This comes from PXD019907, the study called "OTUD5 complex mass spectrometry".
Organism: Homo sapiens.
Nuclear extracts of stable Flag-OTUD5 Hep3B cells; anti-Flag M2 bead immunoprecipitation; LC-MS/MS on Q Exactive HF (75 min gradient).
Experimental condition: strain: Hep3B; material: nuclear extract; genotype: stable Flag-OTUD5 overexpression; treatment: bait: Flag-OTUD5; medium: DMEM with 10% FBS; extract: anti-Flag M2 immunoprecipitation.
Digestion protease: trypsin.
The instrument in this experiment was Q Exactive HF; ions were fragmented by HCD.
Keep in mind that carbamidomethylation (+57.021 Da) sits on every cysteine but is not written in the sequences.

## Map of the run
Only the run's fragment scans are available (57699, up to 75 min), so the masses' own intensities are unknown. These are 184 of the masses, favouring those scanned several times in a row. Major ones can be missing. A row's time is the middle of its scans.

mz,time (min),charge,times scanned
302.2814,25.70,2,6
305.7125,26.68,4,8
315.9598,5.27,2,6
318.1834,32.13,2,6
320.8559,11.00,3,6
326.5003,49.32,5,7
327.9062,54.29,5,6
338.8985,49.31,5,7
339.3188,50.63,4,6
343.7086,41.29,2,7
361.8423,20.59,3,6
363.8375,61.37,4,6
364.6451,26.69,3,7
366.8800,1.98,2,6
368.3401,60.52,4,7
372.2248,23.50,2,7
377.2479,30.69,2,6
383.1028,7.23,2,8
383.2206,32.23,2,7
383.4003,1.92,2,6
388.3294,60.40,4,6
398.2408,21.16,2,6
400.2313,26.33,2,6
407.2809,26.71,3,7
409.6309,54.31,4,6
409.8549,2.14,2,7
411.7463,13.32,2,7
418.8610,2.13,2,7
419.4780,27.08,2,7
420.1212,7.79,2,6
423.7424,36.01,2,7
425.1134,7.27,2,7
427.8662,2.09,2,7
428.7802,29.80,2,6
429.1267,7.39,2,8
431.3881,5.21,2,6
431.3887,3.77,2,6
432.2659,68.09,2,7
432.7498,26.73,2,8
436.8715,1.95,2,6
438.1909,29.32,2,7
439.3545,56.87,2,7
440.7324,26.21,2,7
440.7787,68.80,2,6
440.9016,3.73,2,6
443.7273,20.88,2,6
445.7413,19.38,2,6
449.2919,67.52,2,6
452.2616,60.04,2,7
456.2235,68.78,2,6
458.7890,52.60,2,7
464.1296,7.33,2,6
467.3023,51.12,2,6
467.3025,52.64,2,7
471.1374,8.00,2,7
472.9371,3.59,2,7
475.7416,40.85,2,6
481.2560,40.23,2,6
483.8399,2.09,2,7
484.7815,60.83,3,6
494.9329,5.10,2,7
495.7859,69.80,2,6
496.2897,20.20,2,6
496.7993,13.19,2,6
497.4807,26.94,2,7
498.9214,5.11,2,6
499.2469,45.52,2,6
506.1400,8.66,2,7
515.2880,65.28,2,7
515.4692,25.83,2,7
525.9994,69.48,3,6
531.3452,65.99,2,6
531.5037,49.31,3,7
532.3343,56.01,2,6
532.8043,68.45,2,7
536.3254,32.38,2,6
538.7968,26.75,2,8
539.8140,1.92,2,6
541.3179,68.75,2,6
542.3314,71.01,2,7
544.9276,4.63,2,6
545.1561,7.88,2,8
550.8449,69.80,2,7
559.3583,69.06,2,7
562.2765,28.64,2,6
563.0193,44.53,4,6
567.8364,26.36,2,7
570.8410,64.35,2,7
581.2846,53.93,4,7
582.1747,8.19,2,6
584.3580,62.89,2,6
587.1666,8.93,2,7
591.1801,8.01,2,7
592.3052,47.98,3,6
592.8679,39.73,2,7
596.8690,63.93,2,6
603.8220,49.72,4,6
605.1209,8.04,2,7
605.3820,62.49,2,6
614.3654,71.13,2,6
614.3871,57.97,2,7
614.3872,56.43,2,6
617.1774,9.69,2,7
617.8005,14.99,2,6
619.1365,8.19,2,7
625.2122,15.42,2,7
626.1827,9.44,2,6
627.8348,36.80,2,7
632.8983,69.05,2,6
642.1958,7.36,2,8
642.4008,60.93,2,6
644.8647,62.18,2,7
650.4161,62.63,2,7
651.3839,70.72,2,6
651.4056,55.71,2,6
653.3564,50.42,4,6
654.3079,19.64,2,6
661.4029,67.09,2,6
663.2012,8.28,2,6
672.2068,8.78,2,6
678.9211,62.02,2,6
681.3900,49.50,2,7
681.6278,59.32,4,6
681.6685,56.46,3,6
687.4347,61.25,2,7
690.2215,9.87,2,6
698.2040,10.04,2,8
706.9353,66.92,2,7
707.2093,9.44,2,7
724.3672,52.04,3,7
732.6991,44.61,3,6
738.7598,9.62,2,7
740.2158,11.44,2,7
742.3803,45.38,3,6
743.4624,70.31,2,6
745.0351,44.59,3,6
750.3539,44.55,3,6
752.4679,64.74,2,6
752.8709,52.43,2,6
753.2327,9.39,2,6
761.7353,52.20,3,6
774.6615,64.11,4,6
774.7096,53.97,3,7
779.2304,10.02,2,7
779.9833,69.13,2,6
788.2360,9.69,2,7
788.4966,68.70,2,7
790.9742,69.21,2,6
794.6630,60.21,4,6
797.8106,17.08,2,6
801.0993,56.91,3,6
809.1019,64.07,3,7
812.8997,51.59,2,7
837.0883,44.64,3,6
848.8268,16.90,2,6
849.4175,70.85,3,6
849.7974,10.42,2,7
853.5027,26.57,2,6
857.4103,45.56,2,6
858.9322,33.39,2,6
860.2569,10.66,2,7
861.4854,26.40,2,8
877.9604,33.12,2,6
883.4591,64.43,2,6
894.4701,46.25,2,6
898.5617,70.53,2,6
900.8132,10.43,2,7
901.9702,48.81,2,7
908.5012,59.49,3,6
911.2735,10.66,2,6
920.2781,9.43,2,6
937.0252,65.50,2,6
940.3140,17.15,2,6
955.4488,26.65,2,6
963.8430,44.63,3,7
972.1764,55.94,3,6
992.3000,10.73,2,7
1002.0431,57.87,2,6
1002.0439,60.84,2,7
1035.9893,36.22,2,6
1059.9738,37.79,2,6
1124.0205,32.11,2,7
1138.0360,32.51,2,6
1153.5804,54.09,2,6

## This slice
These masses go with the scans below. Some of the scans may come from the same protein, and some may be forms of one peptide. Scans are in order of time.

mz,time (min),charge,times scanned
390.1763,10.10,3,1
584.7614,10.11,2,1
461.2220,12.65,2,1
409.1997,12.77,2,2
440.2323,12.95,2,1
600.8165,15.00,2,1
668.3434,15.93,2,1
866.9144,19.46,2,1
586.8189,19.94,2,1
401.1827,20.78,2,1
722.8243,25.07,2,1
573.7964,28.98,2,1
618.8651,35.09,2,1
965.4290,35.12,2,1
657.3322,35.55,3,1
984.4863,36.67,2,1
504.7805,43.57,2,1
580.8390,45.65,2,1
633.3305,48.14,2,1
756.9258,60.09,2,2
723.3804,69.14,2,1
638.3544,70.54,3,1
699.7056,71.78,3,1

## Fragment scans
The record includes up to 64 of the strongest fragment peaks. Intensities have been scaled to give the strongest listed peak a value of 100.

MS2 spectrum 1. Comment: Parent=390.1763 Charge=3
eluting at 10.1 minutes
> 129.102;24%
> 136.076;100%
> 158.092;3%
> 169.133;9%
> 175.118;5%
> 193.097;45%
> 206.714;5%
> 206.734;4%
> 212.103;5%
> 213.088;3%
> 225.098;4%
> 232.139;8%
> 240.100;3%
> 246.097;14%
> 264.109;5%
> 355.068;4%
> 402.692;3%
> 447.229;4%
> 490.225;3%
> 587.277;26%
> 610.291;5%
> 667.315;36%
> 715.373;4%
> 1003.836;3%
Fragment ions:
| m/z | ion |
|---|---|
| 136.076 | immonium Y |
| 158.092 | y1-NH3 |
| 175.118 | y1 |
| 193.097 | a2 |
| 225.098 | internal SH |
| 232.139 | y2 |
| 402.692 | y7(2+) |
| 447.229 | y4 |
| 610.291 | y5 |
| 667.315 | y6 |
Call: GYGSHGYNTGR (confident, 99%)

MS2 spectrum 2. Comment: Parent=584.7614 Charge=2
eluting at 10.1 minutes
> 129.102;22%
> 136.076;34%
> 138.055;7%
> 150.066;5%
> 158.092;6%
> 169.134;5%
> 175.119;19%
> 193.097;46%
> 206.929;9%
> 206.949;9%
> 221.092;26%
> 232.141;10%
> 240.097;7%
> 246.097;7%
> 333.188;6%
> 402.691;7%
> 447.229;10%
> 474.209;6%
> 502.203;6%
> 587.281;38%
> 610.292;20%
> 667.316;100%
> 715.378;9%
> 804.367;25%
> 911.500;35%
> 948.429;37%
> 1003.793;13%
Same neutral mass as scan 1, at another charge and at about the same time. The peaks in common include scan 1's y1, y2, y4, y5, y6 and y7(2+).
Fragment ions:
| m/z | ion |
|---|---|
| 136.076 | immonium Y |
| 158.092 | y1-NH3 |
| 175.119 | y1 |
| 193.097 | a2 |
| 221.092 | b2 |
| 232.141 | y2 |
| 333.188 | y3 |
| 402.691 | y7(2+) |
| 447.229 | y4 |
| 474.209 | a5 |
| 502.203 | b5 |
| 610.292 | y5 |
| 667.316 | y6 |
| 804.367 | y7 |
| 948.429 | y9 |
Call: GYGSHGYNTGR (confident, 99%)

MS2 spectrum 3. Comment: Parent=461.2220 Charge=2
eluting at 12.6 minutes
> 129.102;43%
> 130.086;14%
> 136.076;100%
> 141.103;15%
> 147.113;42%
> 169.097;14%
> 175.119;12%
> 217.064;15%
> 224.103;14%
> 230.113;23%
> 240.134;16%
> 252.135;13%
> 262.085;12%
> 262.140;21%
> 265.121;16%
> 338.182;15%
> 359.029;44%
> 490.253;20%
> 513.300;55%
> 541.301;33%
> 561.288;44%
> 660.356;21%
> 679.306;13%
Fragment ions:
| m/z | ion |
|---|---|
| 129.102 | y1-H2O |
| 130.086 | y1-NH3 |
| 147.113 | y1 |
| 262.085 | b2 |
| 262.140 | y2 |
| 490.253 | y4 |
| 561.288 | y5 |
| 660.356 | y6 |
Call: M[Oxidation]NVAEVDK (confident, 99%)

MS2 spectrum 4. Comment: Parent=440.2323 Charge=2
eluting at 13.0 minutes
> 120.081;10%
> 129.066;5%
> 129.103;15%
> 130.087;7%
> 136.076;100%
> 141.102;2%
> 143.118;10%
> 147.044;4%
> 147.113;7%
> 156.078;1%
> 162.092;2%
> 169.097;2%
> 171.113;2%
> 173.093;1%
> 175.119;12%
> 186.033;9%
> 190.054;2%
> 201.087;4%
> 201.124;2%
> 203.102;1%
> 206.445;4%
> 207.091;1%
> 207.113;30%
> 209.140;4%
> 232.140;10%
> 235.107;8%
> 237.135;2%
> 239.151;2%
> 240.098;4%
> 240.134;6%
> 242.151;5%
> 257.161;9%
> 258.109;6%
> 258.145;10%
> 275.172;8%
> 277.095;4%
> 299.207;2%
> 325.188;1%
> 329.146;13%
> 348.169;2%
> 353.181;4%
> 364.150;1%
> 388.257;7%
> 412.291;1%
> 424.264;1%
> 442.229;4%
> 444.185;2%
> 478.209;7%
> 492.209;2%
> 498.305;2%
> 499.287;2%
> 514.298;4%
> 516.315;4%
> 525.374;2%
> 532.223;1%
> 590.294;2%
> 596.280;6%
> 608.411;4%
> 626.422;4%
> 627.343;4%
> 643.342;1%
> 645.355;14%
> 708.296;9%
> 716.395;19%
Fragment ions:
| m/z | ion |
|---|---|
| 129.103 | y1-H2O |
| 130.087 | y1-NH3 |
| 136.076 | immonium Y |
| 147.113 | y1 |
| 173.093 | internal AE-CO |
| 201.087 | internal AE |
| 207.113 | a2 |
| 235.107 | b2 |
| 240.098 | internal EQ-H2O |
| 242.151 | internal QI |
| 257.161 | y2-H2O |
| 258.109 | internal EQ |
| 258.145 | y2-NH3 |
| 275.172 | y2 |
| 329.146 | internal AEQ |
| 364.150 | b3 |
| 388.257 | y3 |
| 442.229 | internal AEQI |
| 492.209 | b4 |
| 498.305 | y4-H2O |
| 499.287 | y4-NH3 |
| 516.315 | y4 |
| 627.343 | y5-H2O |
| 645.355 | y5 |
| 716.395 | y6 |
Call: YAEQIQK (confident, 99%)

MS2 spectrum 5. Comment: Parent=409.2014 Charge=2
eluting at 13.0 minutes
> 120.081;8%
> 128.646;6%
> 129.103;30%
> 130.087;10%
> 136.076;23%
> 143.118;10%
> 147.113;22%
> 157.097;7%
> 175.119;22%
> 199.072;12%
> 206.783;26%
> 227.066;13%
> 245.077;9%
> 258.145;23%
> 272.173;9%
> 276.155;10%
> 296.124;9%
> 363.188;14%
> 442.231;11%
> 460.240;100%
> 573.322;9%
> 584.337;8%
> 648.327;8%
Fragment ions:
| m/z | ion |
|---|---|
| 129.103 | y1-H2O |
| 130.087 | y1-NH3 |
| 147.113 | y1 |
| 227.066 | b2-H2O |
| 245.077 | b2 |
| 258.145 | y2-H2O |
| 276.155 | y2 |
| 363.188 | y3 |
| 442.231 | y4-H2O |
| 460.240 | y4 |
| 573.322 | y5 |
Call: EDIPSEK (confident, 99%)

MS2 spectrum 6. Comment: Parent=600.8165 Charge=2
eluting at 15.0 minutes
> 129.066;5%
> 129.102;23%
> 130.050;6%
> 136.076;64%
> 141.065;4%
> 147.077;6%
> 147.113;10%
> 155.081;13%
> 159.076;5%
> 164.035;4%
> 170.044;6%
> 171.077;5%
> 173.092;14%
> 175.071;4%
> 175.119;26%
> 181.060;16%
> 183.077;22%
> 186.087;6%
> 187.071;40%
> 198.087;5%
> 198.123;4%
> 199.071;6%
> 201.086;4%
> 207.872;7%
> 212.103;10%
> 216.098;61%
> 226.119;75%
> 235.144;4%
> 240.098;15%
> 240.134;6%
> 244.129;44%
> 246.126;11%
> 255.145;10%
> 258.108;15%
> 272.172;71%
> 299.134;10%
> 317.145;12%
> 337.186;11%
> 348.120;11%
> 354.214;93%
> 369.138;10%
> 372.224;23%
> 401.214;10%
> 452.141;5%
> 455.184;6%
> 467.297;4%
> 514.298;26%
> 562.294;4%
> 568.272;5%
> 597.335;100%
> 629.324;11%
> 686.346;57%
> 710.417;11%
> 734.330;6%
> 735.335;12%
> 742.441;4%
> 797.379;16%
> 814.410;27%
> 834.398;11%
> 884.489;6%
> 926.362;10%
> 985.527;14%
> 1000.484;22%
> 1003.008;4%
Fragment ions:
| m/z | ion |
|---|---|
| 129.066 | y1-H2O |
| 130.050 | y1-NH3 |
| 147.077 | y1 |
| 198.087 | b2-H2O |
| 199.071 | b2-NH3 |
| 216.098 | b2 |
| 226.119 | y2-H2O |
| 244.129 | y2 |
| 299.134 | b3-H2O |
| 317.145 | b3 |
| 354.214 | y3-H2O |
| 372.224 | y3 |
| 467.297 | internal IPQK |
| 597.335 | y5 |
| 710.417 | y6 |
| 884.489 | y8 |
| 985.527 | y9 |
Call: SQTSSIPQKPQ (confident, 99%)

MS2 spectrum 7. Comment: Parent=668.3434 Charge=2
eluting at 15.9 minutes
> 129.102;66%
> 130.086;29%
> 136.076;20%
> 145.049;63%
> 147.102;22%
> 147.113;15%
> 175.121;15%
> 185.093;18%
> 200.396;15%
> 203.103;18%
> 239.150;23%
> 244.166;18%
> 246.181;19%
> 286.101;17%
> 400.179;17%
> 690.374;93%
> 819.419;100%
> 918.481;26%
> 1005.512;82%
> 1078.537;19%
Fragment ions:
| m/z | ion |
|---|---|
| 129.102 | y1-H2O |
| 130.086 | y1-NH3 |
| 147.113 | y1 |
| 185.093 | b2-H2O |
| 203.103 | b2 |
| 246.181 | y2 |
| 400.179 | b4-H2O |
| 690.374 | y8 |
| 819.419 | y9 |
| 918.481 | y10 |
| 1005.512 | y11 |
Call: TTQSVEGATGSAVK (confident, 99%)

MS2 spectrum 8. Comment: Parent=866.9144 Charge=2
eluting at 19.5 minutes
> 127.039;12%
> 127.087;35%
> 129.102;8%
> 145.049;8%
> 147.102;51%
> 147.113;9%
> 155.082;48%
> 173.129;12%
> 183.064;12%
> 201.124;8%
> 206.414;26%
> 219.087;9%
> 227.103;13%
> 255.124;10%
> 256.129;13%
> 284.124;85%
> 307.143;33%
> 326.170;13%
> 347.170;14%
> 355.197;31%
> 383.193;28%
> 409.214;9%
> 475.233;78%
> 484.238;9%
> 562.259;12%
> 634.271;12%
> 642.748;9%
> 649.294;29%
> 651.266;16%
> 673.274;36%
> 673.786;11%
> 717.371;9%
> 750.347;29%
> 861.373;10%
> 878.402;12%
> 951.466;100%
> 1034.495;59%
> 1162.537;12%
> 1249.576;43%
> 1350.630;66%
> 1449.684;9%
Fragment ions:
| m/z | ion |
|---|---|
| 127.087 | a2 |
| 129.102 | y1-H2O |
| 147.113 | y1 |
| 155.082 | b2 |
| 173.129 | internal VT-CO |
| 201.124 | internal VT |
| 227.103 | internal PE |
| 256.129 | a3 |
| 284.124 | b3 |
| 307.143 | y2 |
| 326.170 | internal PEV |
| 355.197 | a4 |
| 383.193 | b4 |
| 475.233 | y4 |
| 484.238 | b5 |
| 562.259 | y5 |
| 649.294 | y6 |
| 750.347 | y7 |
| 861.373 | y8-NH3 |
| 878.402 | y8 |
| 1034.495 | y10 |
| 1162.537 | y11 |
| 1249.576 | y12 |
| 1350.630 | y13 |
| 1449.684 | y14 |
Call: GPEVTSQGVQTSSPACK (confident, 99%)

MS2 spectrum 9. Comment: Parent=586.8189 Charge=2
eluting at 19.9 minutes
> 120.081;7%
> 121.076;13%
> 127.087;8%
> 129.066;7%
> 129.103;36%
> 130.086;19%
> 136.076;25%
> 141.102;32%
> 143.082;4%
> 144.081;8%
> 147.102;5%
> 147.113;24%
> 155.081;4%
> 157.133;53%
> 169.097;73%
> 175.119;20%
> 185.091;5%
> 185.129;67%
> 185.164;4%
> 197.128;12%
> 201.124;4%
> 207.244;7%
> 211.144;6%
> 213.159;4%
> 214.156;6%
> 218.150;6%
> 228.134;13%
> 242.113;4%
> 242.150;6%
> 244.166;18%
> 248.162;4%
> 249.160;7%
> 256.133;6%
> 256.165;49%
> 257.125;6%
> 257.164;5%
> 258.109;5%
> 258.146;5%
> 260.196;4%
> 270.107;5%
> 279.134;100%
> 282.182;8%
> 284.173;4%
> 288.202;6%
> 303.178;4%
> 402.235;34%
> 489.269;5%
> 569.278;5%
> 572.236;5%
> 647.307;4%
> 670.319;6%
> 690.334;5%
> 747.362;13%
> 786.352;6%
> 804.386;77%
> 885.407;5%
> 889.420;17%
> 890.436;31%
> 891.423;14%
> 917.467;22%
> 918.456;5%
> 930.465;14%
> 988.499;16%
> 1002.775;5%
Fragment ions:
| m/z | ion |
|---|---|
| 129.103 | y1-H2O |
| 130.086 | y1-NH3 |
| 147.113 | y1 |
| 157.133 | a2 |
| 185.129 | b2 |
| 201.124 | y2-NH3 |
| 218.150 | y2 |
| 228.134 | internal LGG |
| 242.150 | internal ALG |
| 256.165 | b3 |
| 402.235 | y4 |
| 489.269 | y5 |
| 690.334 | y7 |
| 747.362 | y8 |
| 804.386 | y9 |
| 917.467 | y10 |
| 988.499 | y11 |
Call: LAALGGNSSPSAK (confident, 99%)

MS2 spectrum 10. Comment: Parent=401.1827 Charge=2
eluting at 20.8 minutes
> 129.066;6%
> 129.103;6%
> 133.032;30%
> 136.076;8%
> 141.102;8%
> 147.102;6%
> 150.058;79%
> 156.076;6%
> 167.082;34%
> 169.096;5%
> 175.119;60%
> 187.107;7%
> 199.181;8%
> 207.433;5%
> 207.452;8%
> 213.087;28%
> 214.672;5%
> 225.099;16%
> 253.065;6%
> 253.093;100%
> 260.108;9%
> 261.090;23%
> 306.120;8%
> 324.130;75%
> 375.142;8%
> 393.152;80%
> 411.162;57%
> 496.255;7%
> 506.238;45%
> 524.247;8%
Fragment ions:
| m/z | ion |
|---|---|
| 150.058 | y1 |
| 225.099 | a2 |
| 253.093 | b2 |
| 260.108 | y2-H2O |
| 261.090 | y2-NH3 |
| 306.120 | b3-H2O |
| 324.130 | b3 |
| 393.152 | b4-H2O |
| 411.162 | b4 |
| 496.255 | a5 |
| 506.238 | b5-H2O |
| 524.247 | b5 |
Call: DHASIQM (confident, 98%)

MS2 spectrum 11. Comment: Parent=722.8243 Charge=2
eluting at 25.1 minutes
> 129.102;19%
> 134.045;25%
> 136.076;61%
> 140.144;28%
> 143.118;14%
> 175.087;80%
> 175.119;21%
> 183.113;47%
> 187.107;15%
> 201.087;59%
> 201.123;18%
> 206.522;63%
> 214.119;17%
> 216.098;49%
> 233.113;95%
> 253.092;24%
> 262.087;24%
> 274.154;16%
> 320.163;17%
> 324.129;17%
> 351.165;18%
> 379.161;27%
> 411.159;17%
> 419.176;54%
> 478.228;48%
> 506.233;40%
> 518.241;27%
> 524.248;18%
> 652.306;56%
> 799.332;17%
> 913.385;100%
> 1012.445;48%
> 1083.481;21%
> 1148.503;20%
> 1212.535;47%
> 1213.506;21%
Compared with scan 10, this peptide measures about 643.28 Da heavier. Recurring here: that scan's b2, b3, b4 and b5.
Fragment ions:
| m/z | ion |
|---|---|
| 134.045 | y1 |
| 183.113 | internal SI-H2O |
| 201.087 | internal AE |
| 201.123 | internal SI |
| 214.119 | internal NV |
| 233.113 | y2 |
| 253.092 | b2 |
| 262.087 | internal M[Oxidation]N |
| 324.129 | b3 |
| 411.159 | b4 |
| 506.233 | b5-H2O |
| 524.248 | b5 |
| 652.306 | b6 |
| 799.332 | b7 |
| 913.385 | b8 |
| 1012.445 | b9 |
| 1083.481 | b10 |
| 1212.535 | b11 |
Call: DHASIQM[Oxidation]NVAEVD (confident, 99%)

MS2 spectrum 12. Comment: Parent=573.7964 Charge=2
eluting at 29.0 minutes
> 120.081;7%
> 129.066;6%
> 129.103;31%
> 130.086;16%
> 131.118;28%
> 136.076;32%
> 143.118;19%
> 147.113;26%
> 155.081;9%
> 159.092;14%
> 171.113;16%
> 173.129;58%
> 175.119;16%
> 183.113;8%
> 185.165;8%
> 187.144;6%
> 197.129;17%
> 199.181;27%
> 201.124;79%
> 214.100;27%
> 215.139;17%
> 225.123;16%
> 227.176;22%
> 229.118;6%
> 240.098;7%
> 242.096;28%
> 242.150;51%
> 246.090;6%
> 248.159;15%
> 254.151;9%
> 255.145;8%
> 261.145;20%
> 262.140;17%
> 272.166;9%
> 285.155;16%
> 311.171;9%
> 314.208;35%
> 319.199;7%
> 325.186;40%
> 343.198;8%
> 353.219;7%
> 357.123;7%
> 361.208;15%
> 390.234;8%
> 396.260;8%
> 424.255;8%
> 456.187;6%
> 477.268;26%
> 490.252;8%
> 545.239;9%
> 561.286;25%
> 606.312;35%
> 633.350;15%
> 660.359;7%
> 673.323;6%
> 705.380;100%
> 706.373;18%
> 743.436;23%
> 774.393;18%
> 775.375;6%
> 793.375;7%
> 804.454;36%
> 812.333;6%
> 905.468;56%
Against scan 3, this peptide measures about 225.15 Da heavier. Shared peaks include scan 3's y1, y2, y4, y5 and y6.
Fragment ions:
| m/z | ion |
|---|---|
| 129.103 | y1-H2O |
| 130.086 | y1-NH3 |
| 147.113 | y1 |
| 225.123 | b2-NH3 |
| 242.150 | b2 |
| 262.140 | y2 |
| 343.198 | y3-H2O |
| 361.208 | y3 |
| 490.252 | y4 |
| 561.286 | y5 |
| 660.359 | y6 |
| 774.393 | y7 |
Call: IQMNVAEVDK (confident, 99%)

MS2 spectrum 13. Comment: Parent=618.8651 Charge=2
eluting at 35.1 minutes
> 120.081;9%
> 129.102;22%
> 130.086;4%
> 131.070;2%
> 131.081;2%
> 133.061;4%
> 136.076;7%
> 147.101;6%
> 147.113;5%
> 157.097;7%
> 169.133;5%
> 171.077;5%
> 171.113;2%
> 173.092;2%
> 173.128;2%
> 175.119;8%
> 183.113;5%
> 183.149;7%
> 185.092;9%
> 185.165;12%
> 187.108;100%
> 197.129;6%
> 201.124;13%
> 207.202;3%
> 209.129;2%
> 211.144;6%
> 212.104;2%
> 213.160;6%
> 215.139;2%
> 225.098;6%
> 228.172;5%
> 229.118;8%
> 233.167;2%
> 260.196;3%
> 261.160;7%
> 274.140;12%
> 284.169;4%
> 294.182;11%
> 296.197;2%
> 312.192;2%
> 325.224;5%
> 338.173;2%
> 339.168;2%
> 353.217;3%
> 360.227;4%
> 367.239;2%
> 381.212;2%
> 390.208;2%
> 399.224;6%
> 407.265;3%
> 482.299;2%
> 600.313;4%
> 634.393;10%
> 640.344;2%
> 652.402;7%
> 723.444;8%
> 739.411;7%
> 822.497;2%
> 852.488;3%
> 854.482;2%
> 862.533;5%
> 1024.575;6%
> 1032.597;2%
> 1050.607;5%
Fragment ions:
| m/z | ion |
|---|---|
| 187.108 | y2 |
| 201.124 | a2 |
| 229.118 | b2 |
| 274.140 | y3 |
| 294.182 | internal PVP |
| 312.192 | internal PIT |
| 325.224 | internal VKP |
| 399.224 | internal PITS |
| 407.265 | internal PVPI |
| 482.299 | b9(2+) |
| 634.393 | b6-H2O |
| 652.402 | b6 |
| 862.533 | b8 |
| 1032.597 | b10-H2O |
| 1050.607 | b10 |
Call: EVVKPVPITSPA (possible, 60%)

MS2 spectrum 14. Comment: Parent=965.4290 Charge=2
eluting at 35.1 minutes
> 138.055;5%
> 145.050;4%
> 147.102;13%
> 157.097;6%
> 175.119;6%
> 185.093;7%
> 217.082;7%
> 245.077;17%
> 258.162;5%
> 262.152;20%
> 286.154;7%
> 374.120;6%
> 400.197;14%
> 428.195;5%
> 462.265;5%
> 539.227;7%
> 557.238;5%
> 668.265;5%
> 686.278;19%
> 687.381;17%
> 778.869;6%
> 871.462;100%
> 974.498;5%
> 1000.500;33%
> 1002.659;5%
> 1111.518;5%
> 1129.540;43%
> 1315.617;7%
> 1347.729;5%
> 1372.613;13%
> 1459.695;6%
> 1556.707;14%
Fragment ions:
| m/z | ion |
|---|---|
| 157.097 | internal PS-CO |
| 175.119 | y1 |
| 185.093 | internal PS |
| 217.082 | a2 |
| 245.077 | b2 |
| 262.152 | y2 |
| 374.120 | b3 |
| 428.195 | internal PSGW |
| 462.265 | y4 |
| 557.238 | internal PSGWE |
| 686.278 | internal PSGWEE |
| 687.381 | y6 |
| 778.869 | y14(2+) |
| 871.462 | y8 |
| 1000.500 | y9 |
| 1111.518 | y10-H2O |
| 1129.540 | y10 |
| 1315.617 | y11 |
| 1459.695 | y13 |
| 1556.707 | y14 |
Call: DEEPSGWEEPSPQSISR (confident, 99%)

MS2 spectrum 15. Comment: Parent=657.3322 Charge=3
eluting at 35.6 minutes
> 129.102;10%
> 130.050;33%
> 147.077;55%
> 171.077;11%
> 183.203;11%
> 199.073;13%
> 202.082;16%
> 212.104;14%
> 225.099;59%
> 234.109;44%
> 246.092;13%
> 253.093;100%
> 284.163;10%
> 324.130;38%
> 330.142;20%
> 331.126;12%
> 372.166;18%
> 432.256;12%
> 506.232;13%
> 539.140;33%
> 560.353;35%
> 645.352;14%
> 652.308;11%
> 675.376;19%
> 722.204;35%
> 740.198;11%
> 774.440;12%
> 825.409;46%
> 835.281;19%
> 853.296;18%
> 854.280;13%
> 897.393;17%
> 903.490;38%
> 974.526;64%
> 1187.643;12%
Relative to scan 11, this peptide measures about 525.34 Da heavier. Recurring here: that scan's b2, b3 and b6.
Fragment ions:
| m/z | ion |
|---|---|
| 225.099 | a2 |
| 246.092 | internal MN |
| 253.093 | b2 |
| 324.130 | b3 |
| 432.256 | y4 |
| 506.232 | b5-H2O |
| 560.353 | y5 |
| 652.308 | b6 |
| 675.376 | y6 |
| 774.440 | y7 |
| 897.393 | b8 |
| 903.490 | y8 |
| 974.526 | y9 |
| 1187.643 | y11 |
Call: DHASIQMNVAEVDKVTGR (confident, 99%)

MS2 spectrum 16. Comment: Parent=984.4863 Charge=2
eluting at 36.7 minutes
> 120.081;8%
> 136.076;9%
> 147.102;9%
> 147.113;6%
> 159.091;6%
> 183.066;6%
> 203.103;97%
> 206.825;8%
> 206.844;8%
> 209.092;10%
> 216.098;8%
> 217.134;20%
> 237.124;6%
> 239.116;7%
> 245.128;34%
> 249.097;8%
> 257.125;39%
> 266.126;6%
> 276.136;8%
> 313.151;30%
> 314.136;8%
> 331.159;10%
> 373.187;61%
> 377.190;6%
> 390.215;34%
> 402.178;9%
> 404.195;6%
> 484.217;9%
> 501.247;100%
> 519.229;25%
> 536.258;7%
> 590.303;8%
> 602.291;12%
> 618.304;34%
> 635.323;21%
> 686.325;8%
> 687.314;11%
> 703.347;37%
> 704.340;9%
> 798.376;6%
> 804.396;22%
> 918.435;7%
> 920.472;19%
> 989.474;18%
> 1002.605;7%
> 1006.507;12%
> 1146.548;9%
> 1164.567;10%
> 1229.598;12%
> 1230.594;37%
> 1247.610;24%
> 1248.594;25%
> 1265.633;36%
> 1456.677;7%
Fragment ions:
| m/z | ion |
|---|---|
| 120.081 | immonium F |
| 203.103 | y2 |
| 217.134 | internal PF-CO |
| 245.128 | internal PF |
| 249.097 | b2-NH3 |
| 257.125 | internal QQ |
| 266.126 | b2 |
| 276.136 | internal FQ |
| 313.151 | y3-H2O |
| 314.136 | y3-NH3 |
| 331.159 | y3 |
| 373.187 | internal PFQ |
| 404.195 | internal FQQ |
| 501.247 | internal PFQQ |
| 519.229 | b5-NH3 |
| 536.258 | b5 |
| 618.304 | b6-NH3 |
| 635.323 | b6 |
| 686.325 | y6-NH3 |
| 703.347 | y6 |
| 704.340 | b7-H2O |
| 804.396 | y7 |
| 918.435 | b9-NH3 |
| 989.474 | b10-NH3 |
| 1006.507 | b10 |
| 1146.548 | b12-H2O |
| 1164.567 | b12 |
| 1229.598 | y12-NH3 |
| 1247.610 | b13-H2O |
| 1248.594 | b13-NH3 |
| 1265.633 | b13 |
Call: QHGVNVSVNASATPFQQPS (probable, 90%)

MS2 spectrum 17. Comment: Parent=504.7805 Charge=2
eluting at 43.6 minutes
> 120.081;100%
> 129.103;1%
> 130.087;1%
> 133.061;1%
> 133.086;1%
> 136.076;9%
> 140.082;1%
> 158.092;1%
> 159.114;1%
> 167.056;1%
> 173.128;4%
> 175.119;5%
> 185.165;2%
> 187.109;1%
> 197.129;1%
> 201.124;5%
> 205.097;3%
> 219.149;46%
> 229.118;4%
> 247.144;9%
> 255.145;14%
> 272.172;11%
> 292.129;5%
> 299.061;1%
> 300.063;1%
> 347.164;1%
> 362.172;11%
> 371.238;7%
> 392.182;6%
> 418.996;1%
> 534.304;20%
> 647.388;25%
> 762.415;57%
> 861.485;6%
Fragment ions:
| m/z | ion |
|---|---|
| 120.081 | immonium F |
| 136.076 | immonium Y |
| 158.092 | y1-NH3 |
| 175.119 | y1 |
| 197.129 | internal VP |
| 201.124 | internal DL-CO |
| 219.149 | a2 |
| 229.118 | internal DL |
| 247.144 | b2 |
| 255.145 | y2-NH3 |
| 272.172 | y2 |
| 362.172 | b3 |
| 371.238 | y3 |
| 392.182 | internal DLY |
| 534.304 | y4 |
| 647.388 | y5 |
| 762.415 | y6 |
| 861.485 | y7 |
Call: FVDLYVPR (confident, 99%)

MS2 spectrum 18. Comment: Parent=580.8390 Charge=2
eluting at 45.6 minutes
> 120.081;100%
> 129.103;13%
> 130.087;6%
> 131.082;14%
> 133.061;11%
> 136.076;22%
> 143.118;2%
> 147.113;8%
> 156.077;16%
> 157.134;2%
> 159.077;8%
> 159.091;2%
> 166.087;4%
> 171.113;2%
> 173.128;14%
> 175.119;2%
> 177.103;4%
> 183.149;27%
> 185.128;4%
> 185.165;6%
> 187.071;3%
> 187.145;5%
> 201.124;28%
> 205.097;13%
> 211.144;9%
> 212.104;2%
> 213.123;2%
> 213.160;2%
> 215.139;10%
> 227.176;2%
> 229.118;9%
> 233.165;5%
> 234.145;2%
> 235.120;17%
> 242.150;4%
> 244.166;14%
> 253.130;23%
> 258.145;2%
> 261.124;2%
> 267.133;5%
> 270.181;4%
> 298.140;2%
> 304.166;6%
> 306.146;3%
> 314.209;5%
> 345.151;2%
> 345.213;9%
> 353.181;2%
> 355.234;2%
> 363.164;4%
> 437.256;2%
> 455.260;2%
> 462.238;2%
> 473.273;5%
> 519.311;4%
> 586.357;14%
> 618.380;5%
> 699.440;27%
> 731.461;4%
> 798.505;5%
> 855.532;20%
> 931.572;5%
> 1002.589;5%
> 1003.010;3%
Fragment ions:
| m/z | ion |
|---|---|
| 120.081 | immonium F |
| 129.103 | y1-H2O |
| 130.087 | y1-NH3 |
| 131.082 | a2 |
| 147.113 | y1 |
| 159.077 | b2 |
| 177.103 | internal FG-CO |
| 185.165 | internal VI-CO |
| 205.097 | internal FG |
| 213.160 | internal VI |
| 227.176 | internal IL |
| 242.150 | internal LQ |
| 244.166 | y2 |
| 270.181 | internal GVI |
| 304.166 | internal FGV |
| 306.146 | b3 |
| 345.213 | y3 |
| 355.234 | internal ILQ |
| 363.164 | b4 |
| 455.260 | y4-H2O |
| 462.238 | b5 |
| 473.273 | y4 |
| 586.357 | y5 |
| 699.440 | y6 |
| 798.505 | y7 |
| 855.532 | y8 |
| 1002.589 | y9 |
Call: SAFGVILQTPK (confident, 99%)

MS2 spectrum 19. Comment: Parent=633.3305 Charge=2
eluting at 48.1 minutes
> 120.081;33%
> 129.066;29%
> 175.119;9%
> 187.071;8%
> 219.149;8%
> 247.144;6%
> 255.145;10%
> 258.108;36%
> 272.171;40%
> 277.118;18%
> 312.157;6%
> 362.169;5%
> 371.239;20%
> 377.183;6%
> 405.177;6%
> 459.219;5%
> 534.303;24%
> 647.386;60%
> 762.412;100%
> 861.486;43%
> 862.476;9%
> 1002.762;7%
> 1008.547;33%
Against scan 17, this peptide measures about 257.10 Da heavier. Shared peaks include that scan's y1, y2, y3, y4, y5, y6 and y7.
Fragment ions:
| m/z | ion |
|---|---|
| 120.081 | immonium F |
| 129.066 | b2 |
| 175.119 | y1 |
| 187.071 | internal GE |
| 219.149 | internal FV-CO |
| 247.144 | internal FV |
| 255.145 | y2-NH3 |
| 258.108 | b3 |
| 272.171 | y2 |
| 277.118 | internal EF |
| 362.169 | internal FVD |
| 371.239 | y3 |
| 377.183 | a4 |
| 405.177 | b4 |
| 534.303 | y4 |
| 647.386 | y5 |
| 762.412 | y6 |
| 861.486 | y7 |
| 1008.547 | y8 |
Call: AGEFVDLYVPR (confident, 99%)

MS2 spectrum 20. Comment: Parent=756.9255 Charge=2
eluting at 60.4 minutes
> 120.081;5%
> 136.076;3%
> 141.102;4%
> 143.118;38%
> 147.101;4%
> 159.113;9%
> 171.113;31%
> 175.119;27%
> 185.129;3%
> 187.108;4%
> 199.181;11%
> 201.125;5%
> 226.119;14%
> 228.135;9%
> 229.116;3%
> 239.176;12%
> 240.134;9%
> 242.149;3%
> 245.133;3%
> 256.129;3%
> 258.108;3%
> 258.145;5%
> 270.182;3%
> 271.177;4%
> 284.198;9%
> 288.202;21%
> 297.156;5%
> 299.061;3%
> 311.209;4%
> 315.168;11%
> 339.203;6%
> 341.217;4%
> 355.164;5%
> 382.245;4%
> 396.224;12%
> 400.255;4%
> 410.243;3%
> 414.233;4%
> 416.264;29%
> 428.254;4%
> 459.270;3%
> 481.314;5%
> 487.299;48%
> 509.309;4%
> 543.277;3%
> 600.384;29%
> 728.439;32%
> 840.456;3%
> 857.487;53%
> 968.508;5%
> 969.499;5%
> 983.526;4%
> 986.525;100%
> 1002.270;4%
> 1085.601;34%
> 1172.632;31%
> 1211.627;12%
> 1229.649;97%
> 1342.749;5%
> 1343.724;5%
Fragment ions:
| m/z | ion |
|---|---|
| 143.118 | a2 |
| 159.113 | internal SV-CO |
| 171.113 | b2 |
| 175.119 | y1 |
| 185.129 | internal LA |
| 187.108 | internal SV |
| 240.134 | internal IGS-H2O |
| 242.149 | internal QL |
| 258.108 | internal EQ |
| 258.145 | internal IGS |
| 271.177 | y2-NH3 |
| 284.198 | b3 |
| 288.202 | y2 |
| 341.217 | b4 |
| 400.255 | a5 |
| 410.243 | b5-H2O |
| 416.264 | y3 |
| 428.254 | b5 |
| 487.299 | y4 |
| 509.309 | b6-H2O |
| 600.384 | y5 |
| 728.439 | y6 |
| 840.456 | y7-NH3 |
| 857.487 | y7 |
| 968.508 | y8-H2O |
| 969.499 | y8-NH3 |
| 986.525 | y8 |
| 1085.601 | y9 |
| 1172.632 | y10 |
| 1211.627 | y11-H2O |
| 1229.649 | y11 |
| 1342.749 | y12 |
Call: GLIGSVEEQLAQLR (confident, 99%)

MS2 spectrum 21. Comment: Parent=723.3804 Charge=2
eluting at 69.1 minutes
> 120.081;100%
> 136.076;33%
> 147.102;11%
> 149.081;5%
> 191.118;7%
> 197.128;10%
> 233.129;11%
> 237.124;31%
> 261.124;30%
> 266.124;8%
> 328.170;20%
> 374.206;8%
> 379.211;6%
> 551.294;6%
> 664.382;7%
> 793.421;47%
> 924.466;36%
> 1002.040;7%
Fragment ions:
| m/z | ion |
|---|---|
| 120.081 | immonium F |
| 237.124 | y2 |
| 266.124 | b3 |
| 379.211 | b4 |
| 551.294 | b6 |
| 664.382 | b7 |
| 793.421 | b8 |
| 924.466 | b9 |
Call: GAHLTALEMLTAFA (confident, 99%)

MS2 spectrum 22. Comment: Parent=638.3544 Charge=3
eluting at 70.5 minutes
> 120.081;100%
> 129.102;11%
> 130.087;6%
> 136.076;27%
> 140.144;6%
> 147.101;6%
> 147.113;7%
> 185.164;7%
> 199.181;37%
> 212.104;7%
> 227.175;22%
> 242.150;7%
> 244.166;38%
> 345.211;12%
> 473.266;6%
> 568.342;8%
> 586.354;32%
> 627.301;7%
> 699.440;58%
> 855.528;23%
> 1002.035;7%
Compared with scan 18, the neutral mass is about 752.38 Da heavier. The peaks in common include that scan's y1, y2, y3, y4, y5, y6 and y8.
Fragment ions:
| m/z | ion |
|---|---|
| 120.081 | immonium F |
| 129.102 | y1-H2O |
| 130.087 | y1-NH3 |
| 136.076 | immonium Y |
| 147.113 | y1 |
| 199.181 | a2 |
| 227.175 | b2 |
| 242.150 | internal LQ |
| 244.166 | y2 |
| 345.211 | y3 |
| 473.266 | y4 |
| 568.342 | y5-H2O |
| 586.354 | y5 |
| 699.440 | y6 |
| 855.528 | y8 |
Call: LLYDTFSAFGVILQTPK (confident, 99%)

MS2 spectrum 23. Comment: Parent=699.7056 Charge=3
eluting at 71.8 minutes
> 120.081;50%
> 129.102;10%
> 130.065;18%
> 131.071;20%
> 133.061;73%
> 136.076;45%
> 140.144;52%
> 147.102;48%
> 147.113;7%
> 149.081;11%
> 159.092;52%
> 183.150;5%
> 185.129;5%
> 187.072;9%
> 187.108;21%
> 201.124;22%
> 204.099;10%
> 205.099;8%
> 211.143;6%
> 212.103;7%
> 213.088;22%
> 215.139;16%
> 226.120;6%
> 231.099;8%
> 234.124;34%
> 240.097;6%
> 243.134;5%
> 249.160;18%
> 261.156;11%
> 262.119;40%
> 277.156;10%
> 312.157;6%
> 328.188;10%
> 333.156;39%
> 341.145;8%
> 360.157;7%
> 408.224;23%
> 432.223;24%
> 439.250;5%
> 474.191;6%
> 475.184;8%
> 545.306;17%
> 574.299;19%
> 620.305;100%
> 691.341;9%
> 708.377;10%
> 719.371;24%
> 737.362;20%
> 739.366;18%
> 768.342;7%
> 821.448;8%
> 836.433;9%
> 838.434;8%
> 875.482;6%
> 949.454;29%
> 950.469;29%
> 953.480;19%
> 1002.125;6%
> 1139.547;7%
Fragment ions:
| m/z | ion |
|---|---|
| 120.081 | immonium F |
| 129.102 | y1-H2O |
| 136.076 | immonium Y |
| 147.113 | y1 |
| 213.088 | internal PD |
| 215.139 | internal IT |
| 231.099 | internal TE |
| 234.124 | a2 |
| 249.160 | internal IY-CO |
| 261.156 | y2 |
| 262.119 | b2 |
| 277.156 | internal IY |
| 312.157 | internal VPD |
| 328.188 | internal LVD |
| 333.156 | b3 |
| 360.157 | internal PDF |
| 408.224 | y3 |
| 432.223 | b4 |
| 545.306 | b5 |
| 620.305 | y5 |
| 691.341 | b6-NH3 |
| 708.377 | b6 |
| 719.371 | y6 |
| 821.448 | b7 |
| 949.454 | y8 |
Call: NFAVIYLVDITEVPDFNK (confident, 99%)

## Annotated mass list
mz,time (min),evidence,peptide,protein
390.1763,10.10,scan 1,GYGSHGYNTGR,a variant or close relative of UBAP2L
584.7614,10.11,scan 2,GYGSHGYNTGR,a variant or close relative of UBAP2L
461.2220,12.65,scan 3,M[Oxidation]NVAEVDK,RPS21
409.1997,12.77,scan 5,EDIPSEK,PEA15
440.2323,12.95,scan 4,YAEQIQK,BORCS5
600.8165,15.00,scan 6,SQTSSIPQKPQ,UBAP2L
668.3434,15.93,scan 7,TTQSVEGATGSAVK,UBAP2L
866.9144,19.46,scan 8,GPEVTSQGVQTSSPACK,ATXN2
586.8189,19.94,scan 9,LAALGGNSSPSAK,RPLP2
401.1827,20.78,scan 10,DHASIQM,RPS21
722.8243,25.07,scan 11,DHASIQM[Oxidation]NVAEVD,RPS21
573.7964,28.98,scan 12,IQMNVAEVDK,RPS21
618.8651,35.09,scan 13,EVVKPVPITSPA (uncertain),"PDLIM5, if the peptide is right"
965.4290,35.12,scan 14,DEEPSGWEEPSPQSISR,TNRC6B
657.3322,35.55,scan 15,DHASIQMNVAEVDKVTGR,RPS21
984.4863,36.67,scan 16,QHGVNVSVNASATPFQQPS,UBAP2L
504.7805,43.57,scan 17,FVDLYVPR,RPS21
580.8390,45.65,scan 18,SAFGVILQTPK,SF3B4
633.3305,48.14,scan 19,AGEFVDLYVPR,RPS21
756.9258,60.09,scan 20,GLIGSVEEQLAQLR,"KRT16 (or a close relative), a contaminant"
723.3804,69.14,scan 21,GAHLTALEMLTAFA,MRPL53
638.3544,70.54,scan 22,LLYDTFSAFGVILQTPK,SF3B4
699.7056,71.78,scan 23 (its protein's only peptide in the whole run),NFAVIYLVDITEVPDFNK,TXNL4A (rests on one peptide)

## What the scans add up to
- Scans 1, 2, 6, 7 and 16: 4 peptides of Ubiquitin-associated protein 2-like (UBAP2L, Q14157) or of its close relatives.
- Scans 3, 10, 11, 12, 15, 17 and 19: 7 peptides of Small ribosomal subunit protein eS21 (RPS21, P63220). These scans cover residues 5-15 and 28-45 of its 83 residues.
- Scans 18 and 22: 2 peptides of Splicing factor 3B subunit 4 (SF3B4, Q15427). These scans cover residues 115-131 of its 424 residues.